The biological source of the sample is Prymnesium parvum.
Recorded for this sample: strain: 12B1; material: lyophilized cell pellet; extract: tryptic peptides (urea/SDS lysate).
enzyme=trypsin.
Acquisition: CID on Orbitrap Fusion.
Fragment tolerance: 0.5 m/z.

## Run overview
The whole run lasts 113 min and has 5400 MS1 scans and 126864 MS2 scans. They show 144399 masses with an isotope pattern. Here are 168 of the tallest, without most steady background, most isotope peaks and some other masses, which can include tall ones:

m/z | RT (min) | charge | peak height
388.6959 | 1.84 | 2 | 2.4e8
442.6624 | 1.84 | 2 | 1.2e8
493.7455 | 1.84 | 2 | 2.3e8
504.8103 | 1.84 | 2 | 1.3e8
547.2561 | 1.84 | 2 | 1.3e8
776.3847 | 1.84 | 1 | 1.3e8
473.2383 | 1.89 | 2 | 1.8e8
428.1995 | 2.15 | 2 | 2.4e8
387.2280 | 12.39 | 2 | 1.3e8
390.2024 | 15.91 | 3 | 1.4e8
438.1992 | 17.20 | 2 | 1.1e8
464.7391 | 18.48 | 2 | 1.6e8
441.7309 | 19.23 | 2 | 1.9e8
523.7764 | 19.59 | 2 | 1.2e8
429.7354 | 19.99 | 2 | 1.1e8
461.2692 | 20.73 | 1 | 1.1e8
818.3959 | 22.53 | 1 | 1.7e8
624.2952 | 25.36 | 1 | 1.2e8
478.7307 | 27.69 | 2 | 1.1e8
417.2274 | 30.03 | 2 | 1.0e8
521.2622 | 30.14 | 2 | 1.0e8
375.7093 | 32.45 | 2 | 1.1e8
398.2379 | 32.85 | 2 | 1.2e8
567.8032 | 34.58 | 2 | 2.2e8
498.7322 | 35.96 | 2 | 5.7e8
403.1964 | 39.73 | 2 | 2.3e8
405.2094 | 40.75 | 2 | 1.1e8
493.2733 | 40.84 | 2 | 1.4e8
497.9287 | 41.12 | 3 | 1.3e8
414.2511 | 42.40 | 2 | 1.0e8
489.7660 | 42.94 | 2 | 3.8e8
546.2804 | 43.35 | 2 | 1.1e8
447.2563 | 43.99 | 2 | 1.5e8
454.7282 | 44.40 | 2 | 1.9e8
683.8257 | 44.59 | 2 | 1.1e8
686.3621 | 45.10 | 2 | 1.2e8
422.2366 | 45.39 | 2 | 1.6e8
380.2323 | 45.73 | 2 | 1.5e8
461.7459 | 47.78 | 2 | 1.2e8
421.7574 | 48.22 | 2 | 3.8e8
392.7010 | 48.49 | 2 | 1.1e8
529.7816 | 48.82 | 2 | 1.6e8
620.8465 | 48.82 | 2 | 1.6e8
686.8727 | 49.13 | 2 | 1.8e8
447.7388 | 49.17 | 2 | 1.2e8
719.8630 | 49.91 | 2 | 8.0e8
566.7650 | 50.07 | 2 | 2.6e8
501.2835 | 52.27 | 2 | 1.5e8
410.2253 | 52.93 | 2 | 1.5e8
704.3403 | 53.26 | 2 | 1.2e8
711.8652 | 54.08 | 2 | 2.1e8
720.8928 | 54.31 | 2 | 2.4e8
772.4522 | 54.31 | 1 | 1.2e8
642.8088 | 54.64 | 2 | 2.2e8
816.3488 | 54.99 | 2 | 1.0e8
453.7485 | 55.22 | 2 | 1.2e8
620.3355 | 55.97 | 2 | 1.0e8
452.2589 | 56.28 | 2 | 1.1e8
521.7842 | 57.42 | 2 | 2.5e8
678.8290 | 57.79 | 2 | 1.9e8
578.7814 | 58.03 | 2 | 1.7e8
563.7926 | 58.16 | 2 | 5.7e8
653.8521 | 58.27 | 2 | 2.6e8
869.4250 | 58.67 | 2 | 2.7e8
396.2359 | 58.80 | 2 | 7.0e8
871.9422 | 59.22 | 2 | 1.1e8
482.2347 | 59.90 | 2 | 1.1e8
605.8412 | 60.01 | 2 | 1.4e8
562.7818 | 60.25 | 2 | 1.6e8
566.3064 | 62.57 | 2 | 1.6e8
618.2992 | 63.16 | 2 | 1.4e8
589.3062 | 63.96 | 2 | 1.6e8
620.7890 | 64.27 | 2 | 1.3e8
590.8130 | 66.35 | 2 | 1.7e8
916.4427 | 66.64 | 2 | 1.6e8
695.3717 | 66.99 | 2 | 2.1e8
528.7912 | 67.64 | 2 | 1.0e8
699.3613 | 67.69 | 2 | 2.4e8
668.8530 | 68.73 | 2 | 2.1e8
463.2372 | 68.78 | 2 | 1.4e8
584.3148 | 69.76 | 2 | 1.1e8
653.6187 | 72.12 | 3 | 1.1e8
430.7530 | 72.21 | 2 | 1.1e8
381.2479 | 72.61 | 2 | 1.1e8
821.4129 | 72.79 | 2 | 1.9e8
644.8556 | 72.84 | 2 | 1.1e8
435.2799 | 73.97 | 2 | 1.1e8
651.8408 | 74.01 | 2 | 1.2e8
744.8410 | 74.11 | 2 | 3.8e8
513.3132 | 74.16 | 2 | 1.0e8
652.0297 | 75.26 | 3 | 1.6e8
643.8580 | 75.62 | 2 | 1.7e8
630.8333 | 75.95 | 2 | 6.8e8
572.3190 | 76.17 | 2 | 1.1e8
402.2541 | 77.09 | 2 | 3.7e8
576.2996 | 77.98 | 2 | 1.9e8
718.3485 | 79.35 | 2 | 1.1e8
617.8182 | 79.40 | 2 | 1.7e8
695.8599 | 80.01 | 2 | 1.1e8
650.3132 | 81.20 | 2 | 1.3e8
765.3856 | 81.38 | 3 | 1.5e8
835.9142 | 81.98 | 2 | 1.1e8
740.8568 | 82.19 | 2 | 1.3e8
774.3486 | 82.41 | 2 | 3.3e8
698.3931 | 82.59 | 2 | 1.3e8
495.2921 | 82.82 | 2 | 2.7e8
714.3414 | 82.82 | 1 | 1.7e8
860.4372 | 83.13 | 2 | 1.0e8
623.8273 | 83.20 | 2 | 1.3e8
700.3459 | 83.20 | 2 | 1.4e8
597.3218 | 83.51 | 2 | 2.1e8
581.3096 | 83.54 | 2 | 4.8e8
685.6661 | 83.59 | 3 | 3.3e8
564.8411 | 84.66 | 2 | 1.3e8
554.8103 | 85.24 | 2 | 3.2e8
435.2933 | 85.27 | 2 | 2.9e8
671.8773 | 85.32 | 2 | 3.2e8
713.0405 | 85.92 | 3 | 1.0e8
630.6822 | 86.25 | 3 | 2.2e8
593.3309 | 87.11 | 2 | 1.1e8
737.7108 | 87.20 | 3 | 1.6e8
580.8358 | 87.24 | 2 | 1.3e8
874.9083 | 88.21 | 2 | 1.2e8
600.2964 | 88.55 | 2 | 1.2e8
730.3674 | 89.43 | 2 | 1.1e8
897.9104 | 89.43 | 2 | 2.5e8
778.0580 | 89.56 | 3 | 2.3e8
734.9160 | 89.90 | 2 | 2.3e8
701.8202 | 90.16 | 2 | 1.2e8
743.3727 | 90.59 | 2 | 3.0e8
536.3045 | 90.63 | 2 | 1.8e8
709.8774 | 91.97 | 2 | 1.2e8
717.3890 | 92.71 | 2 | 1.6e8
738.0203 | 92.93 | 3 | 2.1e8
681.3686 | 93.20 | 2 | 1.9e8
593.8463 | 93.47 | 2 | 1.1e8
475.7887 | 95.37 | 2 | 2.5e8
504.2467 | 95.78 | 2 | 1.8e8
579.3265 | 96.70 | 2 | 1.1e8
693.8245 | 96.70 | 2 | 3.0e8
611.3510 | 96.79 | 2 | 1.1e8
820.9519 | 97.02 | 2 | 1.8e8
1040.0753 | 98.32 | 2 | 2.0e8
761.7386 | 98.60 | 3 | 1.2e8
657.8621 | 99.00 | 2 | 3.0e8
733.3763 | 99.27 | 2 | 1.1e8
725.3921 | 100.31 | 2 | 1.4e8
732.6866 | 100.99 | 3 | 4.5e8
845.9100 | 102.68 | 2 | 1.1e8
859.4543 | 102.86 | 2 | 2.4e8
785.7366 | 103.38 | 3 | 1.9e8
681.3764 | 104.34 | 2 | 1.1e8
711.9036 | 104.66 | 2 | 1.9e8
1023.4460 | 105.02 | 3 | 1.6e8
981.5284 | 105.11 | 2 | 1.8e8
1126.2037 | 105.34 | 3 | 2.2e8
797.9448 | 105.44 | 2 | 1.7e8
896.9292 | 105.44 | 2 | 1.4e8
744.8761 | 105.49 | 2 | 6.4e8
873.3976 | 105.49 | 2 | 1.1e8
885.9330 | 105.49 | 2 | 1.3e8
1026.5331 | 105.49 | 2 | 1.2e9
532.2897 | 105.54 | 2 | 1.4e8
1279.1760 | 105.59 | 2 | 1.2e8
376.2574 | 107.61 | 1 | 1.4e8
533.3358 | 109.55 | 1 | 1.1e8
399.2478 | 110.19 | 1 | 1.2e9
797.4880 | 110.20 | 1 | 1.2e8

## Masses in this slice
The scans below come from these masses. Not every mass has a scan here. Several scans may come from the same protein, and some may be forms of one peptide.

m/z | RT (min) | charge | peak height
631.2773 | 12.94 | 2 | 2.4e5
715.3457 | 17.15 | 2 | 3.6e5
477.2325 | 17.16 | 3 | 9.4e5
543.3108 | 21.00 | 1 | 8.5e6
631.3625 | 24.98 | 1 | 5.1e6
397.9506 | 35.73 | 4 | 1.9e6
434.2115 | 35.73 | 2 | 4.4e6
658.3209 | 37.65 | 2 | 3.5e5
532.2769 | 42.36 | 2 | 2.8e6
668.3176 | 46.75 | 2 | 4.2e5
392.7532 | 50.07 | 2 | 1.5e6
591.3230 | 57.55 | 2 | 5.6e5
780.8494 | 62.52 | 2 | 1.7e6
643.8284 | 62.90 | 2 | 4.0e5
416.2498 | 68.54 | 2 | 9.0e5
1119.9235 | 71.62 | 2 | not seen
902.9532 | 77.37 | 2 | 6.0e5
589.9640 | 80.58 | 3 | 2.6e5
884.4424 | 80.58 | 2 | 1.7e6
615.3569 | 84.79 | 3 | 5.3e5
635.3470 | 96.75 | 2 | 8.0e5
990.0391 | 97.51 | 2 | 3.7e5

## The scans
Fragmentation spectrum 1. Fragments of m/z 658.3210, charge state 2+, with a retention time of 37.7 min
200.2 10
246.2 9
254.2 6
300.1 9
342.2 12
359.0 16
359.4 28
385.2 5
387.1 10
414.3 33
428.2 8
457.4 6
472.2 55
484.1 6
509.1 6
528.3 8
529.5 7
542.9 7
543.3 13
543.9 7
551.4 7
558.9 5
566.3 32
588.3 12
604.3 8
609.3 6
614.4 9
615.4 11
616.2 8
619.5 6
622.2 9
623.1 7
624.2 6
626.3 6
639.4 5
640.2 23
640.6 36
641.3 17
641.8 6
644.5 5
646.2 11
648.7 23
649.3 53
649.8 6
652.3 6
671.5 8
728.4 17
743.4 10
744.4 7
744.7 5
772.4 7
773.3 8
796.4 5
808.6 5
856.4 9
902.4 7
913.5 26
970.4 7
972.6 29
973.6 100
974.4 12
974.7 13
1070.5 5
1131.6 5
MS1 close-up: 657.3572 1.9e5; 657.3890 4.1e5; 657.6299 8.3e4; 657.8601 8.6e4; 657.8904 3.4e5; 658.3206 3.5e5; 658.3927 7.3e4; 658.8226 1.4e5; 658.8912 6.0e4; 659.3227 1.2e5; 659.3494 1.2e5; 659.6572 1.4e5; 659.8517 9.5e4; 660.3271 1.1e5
Peptide matches:
#1 AISMGQGQEPAAR [firm]
Protein: AAA+ ATPase domain-containing protein (AB1Y20_004711, A0AB34IYX4)
Fragment assignments: 246.2: y2; 254.2: b3-H2O; 300.1: y3-NH3; 385.2: b4-H2O; 414.3: y4; 457.4: y9^2+; 543.3: y5; 566.3: y11^2+; 588.3: b6; 649.3: precursor-H2O^2+; 671.5: y6; 728.4: y7; 773.3: b8; 856.4: y8; 902.4: b9; 913.5: y9; 1070.5: b11; 1131.6: y11

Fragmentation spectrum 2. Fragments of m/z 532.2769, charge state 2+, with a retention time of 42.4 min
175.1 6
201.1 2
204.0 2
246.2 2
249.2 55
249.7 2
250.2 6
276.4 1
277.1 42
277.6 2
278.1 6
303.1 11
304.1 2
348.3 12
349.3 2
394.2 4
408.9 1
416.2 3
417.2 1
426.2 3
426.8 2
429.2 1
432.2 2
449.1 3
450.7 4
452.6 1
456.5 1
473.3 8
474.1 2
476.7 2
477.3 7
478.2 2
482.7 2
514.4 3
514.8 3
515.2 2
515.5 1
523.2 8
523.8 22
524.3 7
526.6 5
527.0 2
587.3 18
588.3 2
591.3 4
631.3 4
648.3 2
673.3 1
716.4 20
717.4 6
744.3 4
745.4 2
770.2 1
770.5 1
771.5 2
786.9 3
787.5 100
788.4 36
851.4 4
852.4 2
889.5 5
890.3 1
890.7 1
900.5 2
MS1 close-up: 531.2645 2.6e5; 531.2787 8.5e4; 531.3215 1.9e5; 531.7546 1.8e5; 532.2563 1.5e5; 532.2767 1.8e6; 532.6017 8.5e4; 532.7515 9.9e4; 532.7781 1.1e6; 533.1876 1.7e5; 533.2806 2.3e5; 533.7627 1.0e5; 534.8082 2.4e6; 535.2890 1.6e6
Peptide matches:
#1 YLAENGLQR [firm]
Protein: dolichyl-diphosphooligosaccharide--protein glycotransferase (AB1Y20_002495, A0AB34JBU5)
Fragment assignments: 175.1: y1; 249.2: a2; 277.1: b2; 303.1: y2; 348.3: b3; 394.2: y7^2+; 416.2: y3; 450.7: y8^2+; 473.3: y4; 477.3: b4; 478.2: b4 isotope; 587.3: y5; 588.3: y5 isotope; 591.3: b5; 631.3: b6-NH3; 648.3: b6; 716.4: y6; 717.4: y6 isotope; 744.3: b7-NH3; 745.4: b7-NH3 isotope; 787.5: y7; 788.4: y7 isotope; 889.5: b8; 890.3: b8 isotope; 900.5: y8

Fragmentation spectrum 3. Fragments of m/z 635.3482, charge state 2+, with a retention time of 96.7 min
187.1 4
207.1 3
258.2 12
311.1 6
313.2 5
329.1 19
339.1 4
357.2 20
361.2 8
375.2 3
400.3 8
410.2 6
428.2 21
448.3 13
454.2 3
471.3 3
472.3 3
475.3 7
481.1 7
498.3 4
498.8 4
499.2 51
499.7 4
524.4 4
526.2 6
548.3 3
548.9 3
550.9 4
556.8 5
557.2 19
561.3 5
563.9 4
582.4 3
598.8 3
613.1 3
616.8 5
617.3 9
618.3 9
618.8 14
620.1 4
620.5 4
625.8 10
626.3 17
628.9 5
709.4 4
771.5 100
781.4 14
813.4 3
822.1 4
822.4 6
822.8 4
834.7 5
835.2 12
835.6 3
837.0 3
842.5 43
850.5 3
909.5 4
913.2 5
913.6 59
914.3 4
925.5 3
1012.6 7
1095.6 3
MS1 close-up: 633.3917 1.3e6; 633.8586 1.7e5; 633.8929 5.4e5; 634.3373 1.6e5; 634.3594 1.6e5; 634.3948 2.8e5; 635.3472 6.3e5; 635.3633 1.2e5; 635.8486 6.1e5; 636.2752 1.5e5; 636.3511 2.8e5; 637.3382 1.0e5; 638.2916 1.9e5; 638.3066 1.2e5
Peptide matches:
#1 ADAVAAPLLSWR [firm]
Protein: FACT complex subunit (AB1Y20_010838, A0AB34IQF7)
Fragment assignments: 187.1: b2; 258.2: b3; 329.1: a4; 339.1: b4-H2O; 357.2: b4; 361.2: y2; 400.3: a5; 410.2: b5-H2O; 428.2: b5; 448.3: y3; 471.3: a6; 499.2: b6; 561.3: y4; 626.3: precursor-H2O^2+; 709.4: b8; 771.5: y6; 822.4: b9; 842.5: y7; 909.5: b10; 913.6: y8; 1012.6: y9; 1095.6: b11

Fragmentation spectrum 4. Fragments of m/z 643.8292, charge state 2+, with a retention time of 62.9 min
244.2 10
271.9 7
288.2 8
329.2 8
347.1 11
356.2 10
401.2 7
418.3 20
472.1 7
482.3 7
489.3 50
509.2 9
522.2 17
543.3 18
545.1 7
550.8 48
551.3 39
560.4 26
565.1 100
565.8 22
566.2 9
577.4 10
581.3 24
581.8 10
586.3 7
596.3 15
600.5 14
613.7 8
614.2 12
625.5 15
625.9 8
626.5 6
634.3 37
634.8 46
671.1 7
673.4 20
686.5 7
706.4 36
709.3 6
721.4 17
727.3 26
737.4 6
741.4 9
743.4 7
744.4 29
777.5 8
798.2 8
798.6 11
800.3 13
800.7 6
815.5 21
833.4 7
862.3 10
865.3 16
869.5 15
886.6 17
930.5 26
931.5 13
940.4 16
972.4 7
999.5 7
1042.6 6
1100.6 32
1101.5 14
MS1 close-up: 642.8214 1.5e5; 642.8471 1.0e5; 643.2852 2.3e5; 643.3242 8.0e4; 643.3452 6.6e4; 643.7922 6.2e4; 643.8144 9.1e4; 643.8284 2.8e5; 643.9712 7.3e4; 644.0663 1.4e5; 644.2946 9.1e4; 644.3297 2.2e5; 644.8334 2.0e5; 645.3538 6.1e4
Peptide matches:
#1 AEAEAAALAAAEAK [firm]
Protein: FACT complex subunit (AB1Y20_010838, A0AB34IQF7)
Fragment assignments: 244.2: a3; 329.2: y3-H2O; 347.1: y3; 418.3: y4; 472.1: b5; 489.3: y5; 543.3: b6; 560.4: y6; 586.3: a7; 596.3: b7-H2O; 614.2: b7; 634.8: precursor-H2O^2+; 673.4: y7; 709.3: b8-H2O; 727.3: b8; 744.4: y8; 798.6: b9 or y9-NH3; 815.5: y9; 869.5: b10; 886.6: y10; 940.4: b11

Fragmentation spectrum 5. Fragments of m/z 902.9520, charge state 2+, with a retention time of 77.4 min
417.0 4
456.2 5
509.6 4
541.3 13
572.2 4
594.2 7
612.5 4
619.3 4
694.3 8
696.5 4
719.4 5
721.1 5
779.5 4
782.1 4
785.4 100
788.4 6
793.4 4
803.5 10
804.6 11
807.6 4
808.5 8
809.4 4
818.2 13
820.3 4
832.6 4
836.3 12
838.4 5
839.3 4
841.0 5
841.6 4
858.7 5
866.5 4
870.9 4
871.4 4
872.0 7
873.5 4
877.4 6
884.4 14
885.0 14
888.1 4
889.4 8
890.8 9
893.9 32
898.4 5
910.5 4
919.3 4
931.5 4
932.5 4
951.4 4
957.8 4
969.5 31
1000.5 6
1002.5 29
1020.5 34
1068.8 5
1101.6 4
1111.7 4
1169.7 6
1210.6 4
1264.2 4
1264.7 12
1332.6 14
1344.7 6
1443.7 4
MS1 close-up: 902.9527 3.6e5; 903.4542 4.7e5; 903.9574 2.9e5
Peptide matches:
#1 AQGSEYTVALPAGVEGGAK [good]
Protein: FACT complex subunit (AB1Y20_010838, A0AB34IQF7)
Fragment assignments: 456.2: b5-NH3; 619.3: b6-NH3; 719.4: b7-H2O; 785.4: y9; 803.5: y17^2+; 808.5: a8; 818.2: b8-H2O; 836.3: b8; 889.4: b9-H2O; 893.9: precursor-H2O^2+; 898.4: y10; 969.5: y11; 1002.5: b10-H2O; 1020.5: b10; 1169.7: y13; 1332.6: y14; 1344.7: b14; 1443.7: y15-H2O

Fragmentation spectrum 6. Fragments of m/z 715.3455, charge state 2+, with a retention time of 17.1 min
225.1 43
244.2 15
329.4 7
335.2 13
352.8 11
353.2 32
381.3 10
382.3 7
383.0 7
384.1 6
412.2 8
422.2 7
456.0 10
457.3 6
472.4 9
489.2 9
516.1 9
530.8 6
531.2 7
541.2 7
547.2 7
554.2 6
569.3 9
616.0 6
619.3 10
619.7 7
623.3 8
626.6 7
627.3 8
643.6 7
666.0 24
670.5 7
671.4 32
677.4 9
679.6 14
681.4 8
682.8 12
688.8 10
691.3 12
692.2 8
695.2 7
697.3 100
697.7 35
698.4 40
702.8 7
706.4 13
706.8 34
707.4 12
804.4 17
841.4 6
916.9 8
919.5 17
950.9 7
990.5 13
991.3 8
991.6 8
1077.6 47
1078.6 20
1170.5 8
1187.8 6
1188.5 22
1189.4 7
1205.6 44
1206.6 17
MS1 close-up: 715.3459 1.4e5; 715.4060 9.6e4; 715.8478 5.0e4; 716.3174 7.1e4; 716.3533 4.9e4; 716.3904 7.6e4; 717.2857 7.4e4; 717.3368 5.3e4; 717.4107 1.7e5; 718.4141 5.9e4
Peptide matches:
#1 SHQSADITTTGSPK [firm]
Protein: Uncharacterized protein (AB1Y20_023525, A0AB34JE04)
Fragment assignments: 225.1: b2; 244.2: y2; 335.2: b3-H2O; 353.2: b3; 412.2: a4; 422.2: b4-H2O; 489.2: y5; 691.3: y7; 706.4: precursor-H2O^2+; 804.4: y8; 919.5: y9; 990.5: y10; 991.3: y10 isotope; 1077.6: y11; 1078.6: y11 isotope; 1187.8: y12-H2O; 1188.5: y12-NH3; 1189.4: y12-NH3 isotope; 1205.6: y12; 1206.6: y12 isotope

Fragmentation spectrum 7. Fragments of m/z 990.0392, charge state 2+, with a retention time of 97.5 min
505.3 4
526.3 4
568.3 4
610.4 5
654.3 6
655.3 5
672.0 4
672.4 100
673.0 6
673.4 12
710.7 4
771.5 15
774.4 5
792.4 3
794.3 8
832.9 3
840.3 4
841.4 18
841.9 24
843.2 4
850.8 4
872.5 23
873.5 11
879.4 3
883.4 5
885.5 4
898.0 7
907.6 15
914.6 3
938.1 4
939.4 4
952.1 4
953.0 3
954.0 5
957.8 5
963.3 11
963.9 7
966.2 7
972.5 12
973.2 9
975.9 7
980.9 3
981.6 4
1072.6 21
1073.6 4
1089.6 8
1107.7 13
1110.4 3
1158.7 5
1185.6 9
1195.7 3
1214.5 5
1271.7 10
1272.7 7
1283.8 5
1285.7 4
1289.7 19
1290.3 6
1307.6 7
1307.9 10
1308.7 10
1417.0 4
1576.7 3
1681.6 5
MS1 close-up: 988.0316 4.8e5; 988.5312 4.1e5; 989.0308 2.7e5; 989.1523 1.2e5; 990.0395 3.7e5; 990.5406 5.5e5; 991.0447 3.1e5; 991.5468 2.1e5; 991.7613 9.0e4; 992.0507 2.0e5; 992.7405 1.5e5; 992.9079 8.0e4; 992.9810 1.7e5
Peptide matches:
#1 ALLPNGEVISITVPENGAGK [good]
Protein: FACT complex subunit (AB1Y20_010838, A0AB34IQF7)
Fragment assignments: 654.3: y7-H2O; 672.4: y7; 771.5: y8; 794.3: b8; 841.9: y17^2+; 872.5: y9; 873.5: y9 isotope; 907.6: b9; 1072.6: y11; 1073.6: y11 isotope; 1089.6: b11-H2O; 1107.7: b11; 1185.6: y12; 1289.7: b13-H2O; 1307.9: b13

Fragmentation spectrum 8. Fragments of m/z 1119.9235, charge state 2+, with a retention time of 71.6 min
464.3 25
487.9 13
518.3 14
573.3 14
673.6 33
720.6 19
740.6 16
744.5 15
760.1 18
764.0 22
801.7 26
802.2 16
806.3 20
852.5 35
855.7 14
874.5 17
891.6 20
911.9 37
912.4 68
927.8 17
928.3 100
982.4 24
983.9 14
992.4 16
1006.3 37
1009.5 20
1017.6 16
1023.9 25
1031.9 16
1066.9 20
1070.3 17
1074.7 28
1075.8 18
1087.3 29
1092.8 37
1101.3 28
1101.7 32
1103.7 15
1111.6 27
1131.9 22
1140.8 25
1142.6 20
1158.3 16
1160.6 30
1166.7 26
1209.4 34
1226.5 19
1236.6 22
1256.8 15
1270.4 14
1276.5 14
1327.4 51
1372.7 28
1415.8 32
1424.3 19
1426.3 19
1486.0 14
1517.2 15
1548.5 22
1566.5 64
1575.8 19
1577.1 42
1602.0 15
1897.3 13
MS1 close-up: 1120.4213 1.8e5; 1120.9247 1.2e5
Peptide matches:
#1 C(+57.02)GC(+57.02)ADEMC(+57.02)DDLPAAPGETNR [good]
Protein: dolichyl-diphosphooligosaccharide--protein glycotransferase (AB1Y20_002495, A0AB34JBU5)
Fragment assignments: 673.6: y6; 744.5: y7; 806.3: b7-H2O; 912.4: y9; 1140.8: y11; 1327.4: b11; 1415.8: y13; 1548.5: b14-H2O; 1566.5: b14

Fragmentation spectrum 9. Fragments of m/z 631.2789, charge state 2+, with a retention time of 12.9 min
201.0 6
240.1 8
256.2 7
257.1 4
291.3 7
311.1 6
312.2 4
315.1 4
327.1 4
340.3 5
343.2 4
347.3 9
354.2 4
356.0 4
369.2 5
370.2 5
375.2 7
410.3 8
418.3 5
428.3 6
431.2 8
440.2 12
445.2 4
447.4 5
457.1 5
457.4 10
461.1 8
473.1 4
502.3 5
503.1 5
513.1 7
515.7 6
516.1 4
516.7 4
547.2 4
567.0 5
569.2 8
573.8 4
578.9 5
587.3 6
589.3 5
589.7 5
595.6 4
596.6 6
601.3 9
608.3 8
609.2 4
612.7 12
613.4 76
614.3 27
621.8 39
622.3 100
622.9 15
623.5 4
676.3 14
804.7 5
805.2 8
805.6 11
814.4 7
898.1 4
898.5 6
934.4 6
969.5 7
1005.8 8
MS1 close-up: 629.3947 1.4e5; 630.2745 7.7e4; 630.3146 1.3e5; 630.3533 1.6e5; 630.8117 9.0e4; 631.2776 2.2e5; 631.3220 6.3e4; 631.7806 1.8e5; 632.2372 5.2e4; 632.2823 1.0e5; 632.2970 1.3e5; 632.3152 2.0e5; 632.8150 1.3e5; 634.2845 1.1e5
Peptide matches:
#1 QQAEEEEAAEK [firm]
Protein: FACT complex subunit (AB1Y20_010838, A0AB34IQF7)
Fragment assignments: 240.1: b2-NH3; 311.1: b3-NH3; 347.3: y3; 418.3: y4; 440.2: b4-NH3; 457.4: b4; 569.2: b5-NH3; 622.3: precursor-H2O^2+; 676.3: y6; 805.6: y7; 898.5: b8-NH3; 934.4: y8; 969.5: b9-NH3; 1005.8: y9

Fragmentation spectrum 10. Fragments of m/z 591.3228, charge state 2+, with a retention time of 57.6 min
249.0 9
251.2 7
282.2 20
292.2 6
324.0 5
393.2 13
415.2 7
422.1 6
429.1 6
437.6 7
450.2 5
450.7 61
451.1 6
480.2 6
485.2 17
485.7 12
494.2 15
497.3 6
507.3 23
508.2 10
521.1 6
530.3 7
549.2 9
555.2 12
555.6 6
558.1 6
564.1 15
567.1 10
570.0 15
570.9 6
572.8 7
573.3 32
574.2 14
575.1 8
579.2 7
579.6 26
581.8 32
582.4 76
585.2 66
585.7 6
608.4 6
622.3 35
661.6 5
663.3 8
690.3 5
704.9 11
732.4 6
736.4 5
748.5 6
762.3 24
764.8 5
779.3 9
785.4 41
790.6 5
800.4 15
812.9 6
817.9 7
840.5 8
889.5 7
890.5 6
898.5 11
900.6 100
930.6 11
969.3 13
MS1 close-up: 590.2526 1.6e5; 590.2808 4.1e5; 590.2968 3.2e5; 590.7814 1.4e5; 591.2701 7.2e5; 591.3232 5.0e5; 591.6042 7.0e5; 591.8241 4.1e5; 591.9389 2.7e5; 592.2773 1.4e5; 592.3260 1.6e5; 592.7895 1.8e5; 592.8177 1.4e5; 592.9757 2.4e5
Peptide matches:
#1 APIPAAMQQVR [fair]
Protein: FACT complex subunit (AB1Y20_010838, A0AB34IQF7), if the peptide is right
Fragment assignments: 282.2: b3; 450.2: b5; 450.7: y8^2+; 507.3: y9^2+; 530.3: y4; 582.4: precursor-H2O^2+; 732.4: y6; 762.3: b8-H2O; 900.6: y8

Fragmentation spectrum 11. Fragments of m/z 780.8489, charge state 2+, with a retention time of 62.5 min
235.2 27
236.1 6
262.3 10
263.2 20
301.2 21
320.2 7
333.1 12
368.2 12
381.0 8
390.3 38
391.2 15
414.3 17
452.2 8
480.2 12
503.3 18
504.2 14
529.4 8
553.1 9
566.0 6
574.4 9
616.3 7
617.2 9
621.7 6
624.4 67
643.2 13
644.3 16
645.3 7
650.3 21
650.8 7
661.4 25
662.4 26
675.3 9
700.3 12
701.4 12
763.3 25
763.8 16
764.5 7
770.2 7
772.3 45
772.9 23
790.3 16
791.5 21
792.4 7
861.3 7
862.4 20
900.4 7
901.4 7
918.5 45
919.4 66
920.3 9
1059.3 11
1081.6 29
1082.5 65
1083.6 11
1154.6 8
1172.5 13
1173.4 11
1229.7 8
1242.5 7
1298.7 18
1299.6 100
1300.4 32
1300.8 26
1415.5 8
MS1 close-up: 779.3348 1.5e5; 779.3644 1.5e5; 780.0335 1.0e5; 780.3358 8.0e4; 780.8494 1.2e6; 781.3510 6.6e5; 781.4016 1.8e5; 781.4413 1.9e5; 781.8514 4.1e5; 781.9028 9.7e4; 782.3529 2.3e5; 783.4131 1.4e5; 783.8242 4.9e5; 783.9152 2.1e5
Peptide matches:
#1 YVGC(+57.02)YGAESALGADK [firm]
Protein: dolichyl-diphosphooligosaccharide--protein glycotransferase (AB1Y20_002495, A0AB34JBU5)
Fragment assignments: 235.2: a2; 262.3: y2; 263.2: b2; 320.2: b3; 333.1: y3; 390.3: y4; 452.2: a4; 480.2: b4; 503.3: y5; 574.4: y6; 643.2: b5; 644.3: y7-NH3; 645.3: y7-NH3 isotope; 661.4: y7; 700.3: b6; 790.3: y8; 861.3: y9; 918.5: y10; 1081.6: y11; 1298.7: y13; 1299.6: b13; 1300.4: b13 isotope

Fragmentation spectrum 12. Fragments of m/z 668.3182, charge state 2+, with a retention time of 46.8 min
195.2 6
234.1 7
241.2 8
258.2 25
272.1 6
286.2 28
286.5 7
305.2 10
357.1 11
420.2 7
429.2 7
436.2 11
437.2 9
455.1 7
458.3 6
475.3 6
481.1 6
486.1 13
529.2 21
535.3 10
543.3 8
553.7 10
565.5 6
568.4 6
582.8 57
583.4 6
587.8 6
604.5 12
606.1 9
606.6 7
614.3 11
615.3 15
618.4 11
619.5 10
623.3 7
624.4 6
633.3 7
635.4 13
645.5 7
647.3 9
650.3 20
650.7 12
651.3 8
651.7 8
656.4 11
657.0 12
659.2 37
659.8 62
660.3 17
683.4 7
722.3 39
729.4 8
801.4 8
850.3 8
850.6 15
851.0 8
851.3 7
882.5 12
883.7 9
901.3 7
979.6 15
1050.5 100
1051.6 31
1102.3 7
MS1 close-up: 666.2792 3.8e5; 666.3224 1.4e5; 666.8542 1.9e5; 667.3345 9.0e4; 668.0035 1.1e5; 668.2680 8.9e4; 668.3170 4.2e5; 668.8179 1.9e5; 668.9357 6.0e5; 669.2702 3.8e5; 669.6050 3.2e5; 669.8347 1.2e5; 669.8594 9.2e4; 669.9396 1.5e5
Peptide matches:
#1 WVAEQSAQMASK [firm]
Protein: AAA+ ATPase domain-containing protein (AB1Y20_004711, A0AB34IYX4)
Fragment assignments: 234.1: y2; 258.2: a2; 286.2: b2; 305.2: y3; 357.1: b3; 436.2: y4; 458.3: a4; 486.1: b4; 614.3: b5; 635.4: y6; 659.8: precursor-H2O^2+; 683.4: b6-H2O; 722.3: y7; 850.3: y8; 882.5: b8-H2O; 979.6: y9; 1050.5: y10; 1051.6: y10 isotope

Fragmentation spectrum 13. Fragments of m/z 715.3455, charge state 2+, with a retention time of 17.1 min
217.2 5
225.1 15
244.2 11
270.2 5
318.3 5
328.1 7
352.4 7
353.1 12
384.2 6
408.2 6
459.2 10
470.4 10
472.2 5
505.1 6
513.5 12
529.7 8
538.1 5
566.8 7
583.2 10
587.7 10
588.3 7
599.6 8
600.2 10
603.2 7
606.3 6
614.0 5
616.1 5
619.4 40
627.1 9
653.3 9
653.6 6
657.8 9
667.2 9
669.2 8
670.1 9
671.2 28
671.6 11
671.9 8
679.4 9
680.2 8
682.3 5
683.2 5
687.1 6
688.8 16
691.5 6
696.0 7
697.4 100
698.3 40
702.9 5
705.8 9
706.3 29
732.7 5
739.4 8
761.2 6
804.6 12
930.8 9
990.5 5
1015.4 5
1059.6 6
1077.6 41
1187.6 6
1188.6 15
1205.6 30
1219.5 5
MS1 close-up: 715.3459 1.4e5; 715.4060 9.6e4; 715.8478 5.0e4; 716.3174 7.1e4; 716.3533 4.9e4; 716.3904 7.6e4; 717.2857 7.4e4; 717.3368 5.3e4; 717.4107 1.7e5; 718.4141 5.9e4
Same precursor as scan 6 and at about the same time. Recurring here: scan 6's b2, b3, y2, y7, y8, y10, y11 and y12.
Peptide matches:
#1 SHQSADITTTGSPK [firm]
Protein: Uncharacterized protein (AB1Y20_023525, A0AB34JE04)
Fragment assignments: 225.1: b2; 244.2: y2; 353.1: b3; 472.2: y5-NH3; 671.9: y13^2+; 691.5: y7; 706.3: precursor-H2O^2+; 739.4: b7; 804.6: y8; 990.5: y10; 1059.6: y11-H2O; 1077.6: y11; 1187.6: y12-H2O; 1188.6: y12-NH3; 1205.6: y12

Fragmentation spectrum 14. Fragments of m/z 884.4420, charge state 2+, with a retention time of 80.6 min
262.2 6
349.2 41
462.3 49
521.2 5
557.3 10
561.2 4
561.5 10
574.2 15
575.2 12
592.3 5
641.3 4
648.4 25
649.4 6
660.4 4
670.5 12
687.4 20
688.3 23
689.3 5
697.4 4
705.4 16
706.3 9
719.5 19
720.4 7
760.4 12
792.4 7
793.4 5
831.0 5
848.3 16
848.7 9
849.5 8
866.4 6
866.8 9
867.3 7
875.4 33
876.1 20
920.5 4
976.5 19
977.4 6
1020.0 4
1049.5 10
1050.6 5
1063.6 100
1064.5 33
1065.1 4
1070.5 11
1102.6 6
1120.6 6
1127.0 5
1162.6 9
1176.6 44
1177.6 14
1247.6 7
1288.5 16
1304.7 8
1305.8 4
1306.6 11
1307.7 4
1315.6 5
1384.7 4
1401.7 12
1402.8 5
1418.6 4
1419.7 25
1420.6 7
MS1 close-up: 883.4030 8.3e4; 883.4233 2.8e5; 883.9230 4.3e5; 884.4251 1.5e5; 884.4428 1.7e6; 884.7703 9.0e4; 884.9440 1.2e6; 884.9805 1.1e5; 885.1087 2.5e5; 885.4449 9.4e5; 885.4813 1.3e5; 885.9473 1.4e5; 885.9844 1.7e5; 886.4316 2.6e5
Peptide matches:
#1 TFTNGAISQEASVISSR [firm]
Protein: Uncharacterized protein (AB1Y20_023525, A0AB34JE04)
Fragment assignments: 262.2: y2; 349.2: y3; 462.3: y4; 521.2: b5; 561.5: y5; 574.2: b6-H2O; 592.3: b6; 648.4: y6; 649.4: y6 isotope; 687.4: b7-H2O; 688.3: b7-NH3; 689.3: b7-NH3 isotope; 705.4: b7; 706.3: b7 isotope; 719.5: y7; 720.4: y7 isotope; 760.4: y15^2+; 792.4: b8; 793.4: b8 isotope; 848.3: y8; 875.4: precursor-H2O^2+; 920.5: b9; 976.5: y9; 977.4: y9 isotope; 1049.5: b10; 1050.6: b10 isotope; 1063.6: y10; 1064.5: y10 isotope; 1102.6: b11-H2O; 1120.6: b11; 1176.6: y11; 1177.6: y11 isotope; 1247.6: y12; 1288.5: b13-H2O; 1304.7: y13; 1305.8: y13 isotope; 1306.6: b13; 1307.7: b13 isotope; 1401.7: b14-H2O or y14-NH3; 1418.6: y14; 1419.7: b14; 1420.6: b14 isotope

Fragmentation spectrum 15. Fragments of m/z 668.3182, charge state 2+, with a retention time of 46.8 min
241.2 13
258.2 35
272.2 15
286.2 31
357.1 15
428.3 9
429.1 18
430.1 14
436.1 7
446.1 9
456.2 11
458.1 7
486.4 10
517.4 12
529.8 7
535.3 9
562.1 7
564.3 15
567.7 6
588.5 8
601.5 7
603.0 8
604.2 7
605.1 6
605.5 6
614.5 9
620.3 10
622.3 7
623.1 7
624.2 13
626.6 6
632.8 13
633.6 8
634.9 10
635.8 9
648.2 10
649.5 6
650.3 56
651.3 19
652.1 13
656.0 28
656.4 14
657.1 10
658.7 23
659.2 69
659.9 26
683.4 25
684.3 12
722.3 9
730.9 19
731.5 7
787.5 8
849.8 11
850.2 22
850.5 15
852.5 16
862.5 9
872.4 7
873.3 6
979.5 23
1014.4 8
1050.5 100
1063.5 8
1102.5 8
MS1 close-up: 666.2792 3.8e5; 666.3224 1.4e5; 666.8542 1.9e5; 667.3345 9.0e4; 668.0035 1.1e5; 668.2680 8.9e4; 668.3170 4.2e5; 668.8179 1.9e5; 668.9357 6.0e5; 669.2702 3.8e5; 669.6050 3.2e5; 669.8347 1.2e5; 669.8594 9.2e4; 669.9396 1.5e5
The same precursor as scan 12 and at about the same time. Shared peaks include that scan's b3, b4, b5, y4, y7, y8, y9 and y10.
Peptide matches:
#1 WVAEQSAQMASK [firm]
Protein: AAA+ ATPase domain-containing protein (AB1Y20_004711, A0AB34IYX4)
Fragment assignments: 258.2: a2; 286.2: b2; 357.1: b3; 436.1: y4; 458.1: a4; 486.4: b4; 564.3: y5; 614.5: b5; 659.2: precursor-H2O^2+; 683.4: b6-H2O; 722.3: y7; 850.2: y8; 872.4: a8; 979.5: y9; 1014.4: b9-NH3; 1050.5: y10; 1102.5: b10

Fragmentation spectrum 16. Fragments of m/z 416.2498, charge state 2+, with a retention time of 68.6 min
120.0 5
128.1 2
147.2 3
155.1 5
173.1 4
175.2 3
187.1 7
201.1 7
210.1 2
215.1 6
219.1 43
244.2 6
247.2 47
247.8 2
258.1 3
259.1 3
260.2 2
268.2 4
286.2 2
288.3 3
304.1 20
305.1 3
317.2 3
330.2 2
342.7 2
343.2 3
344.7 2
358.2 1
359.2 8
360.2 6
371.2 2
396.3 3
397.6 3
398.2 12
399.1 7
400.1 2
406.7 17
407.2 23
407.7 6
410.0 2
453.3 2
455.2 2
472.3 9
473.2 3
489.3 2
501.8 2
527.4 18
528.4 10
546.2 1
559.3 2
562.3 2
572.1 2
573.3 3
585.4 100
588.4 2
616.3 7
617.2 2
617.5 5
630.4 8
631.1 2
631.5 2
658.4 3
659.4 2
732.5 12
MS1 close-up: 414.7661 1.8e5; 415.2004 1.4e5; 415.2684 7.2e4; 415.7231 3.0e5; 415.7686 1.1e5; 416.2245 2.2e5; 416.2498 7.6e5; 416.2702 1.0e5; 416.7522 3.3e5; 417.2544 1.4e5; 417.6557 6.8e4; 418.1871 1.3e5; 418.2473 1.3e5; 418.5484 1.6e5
Peptide matches:
#1 VFLEVPK [firm]
Protein: FACT complex subunit (AB1Y20_010838, A0AB34IQF7)
Fragment assignments: 120.0: imm. F; 147.2: y1; 219.1: a2; 244.2: y2; 247.2: b2; 343.2: y3; 407.2: precursor-H2O^2+; 472.3: y4; 473.2: y4 isotope; 489.3: b4; 585.4: y5; 588.4: b5; 732.5: y6

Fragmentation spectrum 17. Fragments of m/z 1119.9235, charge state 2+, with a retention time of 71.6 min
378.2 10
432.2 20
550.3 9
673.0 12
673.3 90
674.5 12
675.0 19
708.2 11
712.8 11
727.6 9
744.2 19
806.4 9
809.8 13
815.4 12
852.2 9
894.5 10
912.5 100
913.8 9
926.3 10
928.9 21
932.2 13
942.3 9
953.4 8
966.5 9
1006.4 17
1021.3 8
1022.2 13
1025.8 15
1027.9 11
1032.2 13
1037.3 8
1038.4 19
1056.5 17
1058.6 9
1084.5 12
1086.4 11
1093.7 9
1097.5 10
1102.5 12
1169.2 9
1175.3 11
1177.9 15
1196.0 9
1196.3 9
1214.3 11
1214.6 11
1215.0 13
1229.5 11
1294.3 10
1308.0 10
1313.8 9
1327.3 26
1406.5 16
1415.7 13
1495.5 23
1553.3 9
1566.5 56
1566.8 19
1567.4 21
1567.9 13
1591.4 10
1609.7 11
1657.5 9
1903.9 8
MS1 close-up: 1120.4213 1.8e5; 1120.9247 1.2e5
The same precursor as scan 8 and at about the same time. Shared peaks include that scan's b11, b14, y6, y7, y9 and y13.
Peptide matches:
#1 C(+57.02)GC(+57.02)ADEMC(+57.02)DDLPAAPGETNR [good]
Protein: dolichyl-diphosphooligosaccharide--protein glycotransferase (AB1Y20_002495, A0AB34JBU5)
Fragment assignments: 378.2: b3; 673.3: y6; 674.5: y6 isotope; 675.0: b6-H2O; 744.2: y7; 806.4: b7-H2O; 815.4: y8; 894.5: y9-H2O; 912.5: y9; 1025.8: y10; 1196.3: b10-H2O; 1214.3: b10; 1327.3: b11; 1406.5: b12-H2O; 1415.7: y13; 1495.5: b13; 1566.5: b14

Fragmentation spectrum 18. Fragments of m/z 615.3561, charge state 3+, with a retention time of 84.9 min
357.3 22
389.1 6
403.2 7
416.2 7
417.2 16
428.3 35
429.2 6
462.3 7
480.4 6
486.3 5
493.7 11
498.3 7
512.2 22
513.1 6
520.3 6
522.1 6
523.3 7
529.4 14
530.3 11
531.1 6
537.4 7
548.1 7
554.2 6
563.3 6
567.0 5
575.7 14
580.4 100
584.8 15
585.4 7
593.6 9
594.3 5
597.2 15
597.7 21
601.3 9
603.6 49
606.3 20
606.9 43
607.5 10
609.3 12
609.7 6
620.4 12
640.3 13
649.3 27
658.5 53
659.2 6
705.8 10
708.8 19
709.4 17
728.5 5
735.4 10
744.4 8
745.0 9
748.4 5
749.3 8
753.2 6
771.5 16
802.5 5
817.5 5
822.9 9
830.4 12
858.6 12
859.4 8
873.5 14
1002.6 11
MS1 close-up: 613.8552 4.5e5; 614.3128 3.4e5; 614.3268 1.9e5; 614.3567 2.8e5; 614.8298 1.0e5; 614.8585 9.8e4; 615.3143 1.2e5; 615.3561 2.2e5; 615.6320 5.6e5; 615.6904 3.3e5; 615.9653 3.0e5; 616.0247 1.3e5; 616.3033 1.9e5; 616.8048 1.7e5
Peptide matches:
#1 IAPVHNIGALSLETAPLK [firm]
Protein: AAA+ ATPase domain-containing protein (AB1Y20_004711, A0AB34IYX4)
Fragment assignments: 357.3: y3; 428.3: y4; 429.2: y4 isotope; 486.3: y9^2+; 493.7: b10^2+; 529.4: y5; 537.4: b11^2+; 606.9: y12^2+; 658.5: y6; 708.8: b14^2+; 728.5: b7-NH3; 735.4: b15-H2O^2+; 744.4: b15^2+; 771.5: y7; 802.5: b8; 830.4: y16^2+; 858.6: y8; 873.5: b9

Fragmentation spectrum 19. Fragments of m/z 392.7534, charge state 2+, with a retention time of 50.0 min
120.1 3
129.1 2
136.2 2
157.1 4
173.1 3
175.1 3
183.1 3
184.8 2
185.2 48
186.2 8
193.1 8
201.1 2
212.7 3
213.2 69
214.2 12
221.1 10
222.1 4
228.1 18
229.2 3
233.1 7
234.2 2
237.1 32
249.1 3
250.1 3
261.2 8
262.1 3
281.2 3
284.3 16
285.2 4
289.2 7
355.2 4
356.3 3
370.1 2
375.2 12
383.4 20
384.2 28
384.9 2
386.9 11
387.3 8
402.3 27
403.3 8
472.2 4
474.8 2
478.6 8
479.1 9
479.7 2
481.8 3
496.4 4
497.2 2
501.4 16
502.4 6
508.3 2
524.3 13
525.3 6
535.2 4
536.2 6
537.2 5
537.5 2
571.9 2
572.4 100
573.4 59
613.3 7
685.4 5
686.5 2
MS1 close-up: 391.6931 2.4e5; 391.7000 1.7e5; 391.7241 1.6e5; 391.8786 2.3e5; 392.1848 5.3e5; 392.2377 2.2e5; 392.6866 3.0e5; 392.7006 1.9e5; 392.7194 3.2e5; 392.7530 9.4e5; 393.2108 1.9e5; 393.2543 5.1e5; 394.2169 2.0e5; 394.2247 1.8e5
Peptide matches:
#1 VLAVLNR [firm]
Protein: Uncharacterized protein (AB1Y20_023525, A0AB34JE04)
Fragment assignments: 157.1: y1-H2O; 175.1: y1; 185.2: a2; 213.2: b2; 284.3: b3; 289.2: y2; 383.4: b4; 402.3: y3; 403.3: y3 isotope; 496.4: b5; 501.4: y4; 502.4: y4 isotope; 572.4: y5; 685.4: y6; 686.5: y6 isotope

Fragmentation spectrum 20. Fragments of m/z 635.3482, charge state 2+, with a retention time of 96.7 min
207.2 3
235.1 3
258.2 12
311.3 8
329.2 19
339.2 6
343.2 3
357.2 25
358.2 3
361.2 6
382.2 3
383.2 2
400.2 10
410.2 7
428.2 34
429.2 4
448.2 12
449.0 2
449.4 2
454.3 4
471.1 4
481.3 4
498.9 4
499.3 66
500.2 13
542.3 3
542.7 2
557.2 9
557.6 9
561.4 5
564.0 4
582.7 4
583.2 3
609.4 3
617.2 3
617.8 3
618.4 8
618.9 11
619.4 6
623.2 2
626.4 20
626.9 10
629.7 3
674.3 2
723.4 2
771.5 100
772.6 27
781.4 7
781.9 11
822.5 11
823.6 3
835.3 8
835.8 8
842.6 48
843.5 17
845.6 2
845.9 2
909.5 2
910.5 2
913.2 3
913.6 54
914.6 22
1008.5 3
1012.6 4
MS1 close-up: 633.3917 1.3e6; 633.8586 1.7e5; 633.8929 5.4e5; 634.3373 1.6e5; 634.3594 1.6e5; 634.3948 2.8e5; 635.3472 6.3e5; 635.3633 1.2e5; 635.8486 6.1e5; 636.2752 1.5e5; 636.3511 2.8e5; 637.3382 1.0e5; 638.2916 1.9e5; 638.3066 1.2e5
The same precursor as scan 3 and at about the same time. The peaks in common include that scan's b10, y2, y3, y4, y6, y7, y8 and y9.
Peptide matches:
#1 ADAVAAPLLSWR [firm]
Protein: FACT complex subunit (AB1Y20_010838, A0AB34IQF7)
Fragment assignments: 258.2: b3; 329.2: a4; 339.2: b4-H2O; 343.2: y2-H2O; 357.2: b4; 358.2: b4 isotope; 361.2: y2; 400.2: a5; 410.2: b5-H2O; 428.2: b5; 429.2: b5 isotope; 448.2: y3; 449.0: y3 isotope; 481.3: b6-H2O; 499.3: b6; 500.2: b6 isotope; 561.4: y4; 626.4: precursor-H2O^2+; 771.5: y6; 772.6: y6 isotope; 822.5: b9; 823.6: b9 isotope; 842.6: y7; 843.5: y7 isotope; 909.5: b10; 913.6: y8; 914.6: y8 isotope; 1012.6: y9

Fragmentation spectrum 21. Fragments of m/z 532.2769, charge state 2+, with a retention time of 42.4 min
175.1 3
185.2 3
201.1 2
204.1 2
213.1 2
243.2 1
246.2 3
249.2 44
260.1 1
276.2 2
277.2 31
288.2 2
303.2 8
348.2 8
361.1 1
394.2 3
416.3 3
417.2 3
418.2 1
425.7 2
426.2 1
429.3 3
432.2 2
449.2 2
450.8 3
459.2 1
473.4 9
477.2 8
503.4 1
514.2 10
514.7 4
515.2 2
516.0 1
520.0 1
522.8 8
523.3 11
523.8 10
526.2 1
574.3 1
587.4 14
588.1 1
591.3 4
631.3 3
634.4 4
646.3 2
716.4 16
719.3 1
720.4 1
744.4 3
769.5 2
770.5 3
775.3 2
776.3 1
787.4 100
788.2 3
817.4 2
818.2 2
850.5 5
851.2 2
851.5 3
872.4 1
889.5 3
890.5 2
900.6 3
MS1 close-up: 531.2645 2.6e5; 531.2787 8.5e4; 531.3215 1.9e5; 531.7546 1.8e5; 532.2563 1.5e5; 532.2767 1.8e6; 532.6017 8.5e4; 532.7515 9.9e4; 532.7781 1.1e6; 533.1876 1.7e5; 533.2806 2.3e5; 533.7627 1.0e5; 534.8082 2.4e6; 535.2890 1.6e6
The same precursor as scan 2 and at about the same time. Shared peaks include scan 2's y3, y4, y5, y6, y7, y7^2+, y8 and y8^2+.
Peptide matches:
#1 YLAENGLQR [firm]
Protein: dolichyl-diphosphooligosaccharide--protein glycotransferase (AB1Y20_002495, A0AB34JBU5)
Fragment assignments: 175.1: y1; 249.2: a2; 277.2: b2; 303.2: y2; 348.2: b3; 394.2: y7^2+; 416.3: y3; 450.8: y8^2+; 473.4: y4; 477.2: b4; 523.3: precursor-H2O^2+; 587.4: y5; 591.3: b5; 631.3: b6-NH3; 716.4: y6; 744.4: b7-NH3; 770.5: y7-NH3; 787.4: y7; 889.5: b8; 890.5: b8 isotope; 900.6: y8

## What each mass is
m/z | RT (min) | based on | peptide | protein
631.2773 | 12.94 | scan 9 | QQAEEEEAAEK | FACT complex subunit (A0AB34IQF7)
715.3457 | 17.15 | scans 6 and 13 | SHQSADITTTGSPK | Uncharacterized protein (A0AB34JE04)
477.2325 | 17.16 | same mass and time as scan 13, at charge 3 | SHQSADITTTGSPK | Uncharacterized protein (A0AB34JE04)
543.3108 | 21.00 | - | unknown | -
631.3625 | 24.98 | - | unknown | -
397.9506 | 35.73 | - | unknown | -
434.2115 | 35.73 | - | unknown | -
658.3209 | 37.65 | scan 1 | AISMGQGQEPAAR | AAA+ ATPase domain-containing protein (A0AB34IYX4)
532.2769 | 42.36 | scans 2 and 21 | YLAENGLQR | dolichyl-diphosphooligosaccharide--protein glycotransferase (A0AB34JBU5)
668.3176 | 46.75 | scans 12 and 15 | WVAEQSAQMASK | AAA+ ATPase domain-containing protein (A0AB34IYX4)
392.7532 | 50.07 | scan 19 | VLAVLNR | Uncharacterized protein (A0AB34JE04)
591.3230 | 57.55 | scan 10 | APIPAAMQQVR (uncertain) | FACT complex subunit (A0AB34IQF7), if the peptide is right
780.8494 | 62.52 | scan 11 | YVGC(+57.02)YGAESALGADK | dolichyl-diphosphooligosaccharide--protein glycotransferase (A0AB34JBU5)
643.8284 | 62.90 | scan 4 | AEAEAAALAAAEAK | FACT complex subunit (A0AB34IQF7)
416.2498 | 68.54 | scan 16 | VFLEVPK | FACT complex subunit (A0AB34IQF7)
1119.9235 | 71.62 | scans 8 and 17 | C(+57.02)GC(+57.02)ADEMC(+57.02)DDLPAAPGETNR | dolichyl-diphosphooligosaccharide--protein glycotransferase (A0AB34JBU5)
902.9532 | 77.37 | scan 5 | AQGSEYTVALPAGVEGGAK | FACT complex subunit (A0AB34IQF7)
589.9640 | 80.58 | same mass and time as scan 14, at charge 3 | TFTNGAISQEASVISSR | Uncharacterized protein (A0AB34JE04)
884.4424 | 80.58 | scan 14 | TFTNGAISQEASVISSR | Uncharacterized protein (A0AB34JE04)
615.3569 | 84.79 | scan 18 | IAPVHNIGALSLETAPLK | AAA+ ATPase domain-containing protein (A0AB34IYX4)
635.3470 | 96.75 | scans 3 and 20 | ADAVAAPLLSWR | FACT complex subunit (A0AB34IQF7)
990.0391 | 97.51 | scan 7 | ALLPNGEVISITVPENGAGK | FACT complex subunit (A0AB34IQF7)

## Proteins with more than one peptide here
- Scans 1, 12, 15 and 18: 3 peptides of AAA+ ATPase domain-containing protein (AB1Y20_004711, A0AB34IYX4). These scans cover residues 870-881, 1092-1109 and 3988-4000 of its 4553 residues.
- Scans 2, 8, 11, 17 and 21: 3 peptides of dolichyl-diphosphooligosaccharide--protein glycotransferase (AB1Y20_002495, A0AB34JBU5). These scans cover residues 59-67, 821-835 and 902-921 of its 958 residues.
- Scans 3, 4, 5, 7, 9, 16 and 20: 6 peptides of FACT complex subunit (AB1Y20_010838, A0AB34IQF7). These scans cover residues 196-207, 281-291, 366-379, 545-551, 642-660 and 663-682 of its 694 residues. Scan 10 may belong here too.
- Scans 6, 13, 14 and 19: 3 peptides of Uncharacterized protein (AB1Y20_023525, A0AB34JE04). These scans cover residues 114-127, 197-203 and 274-290 of its 299 residues.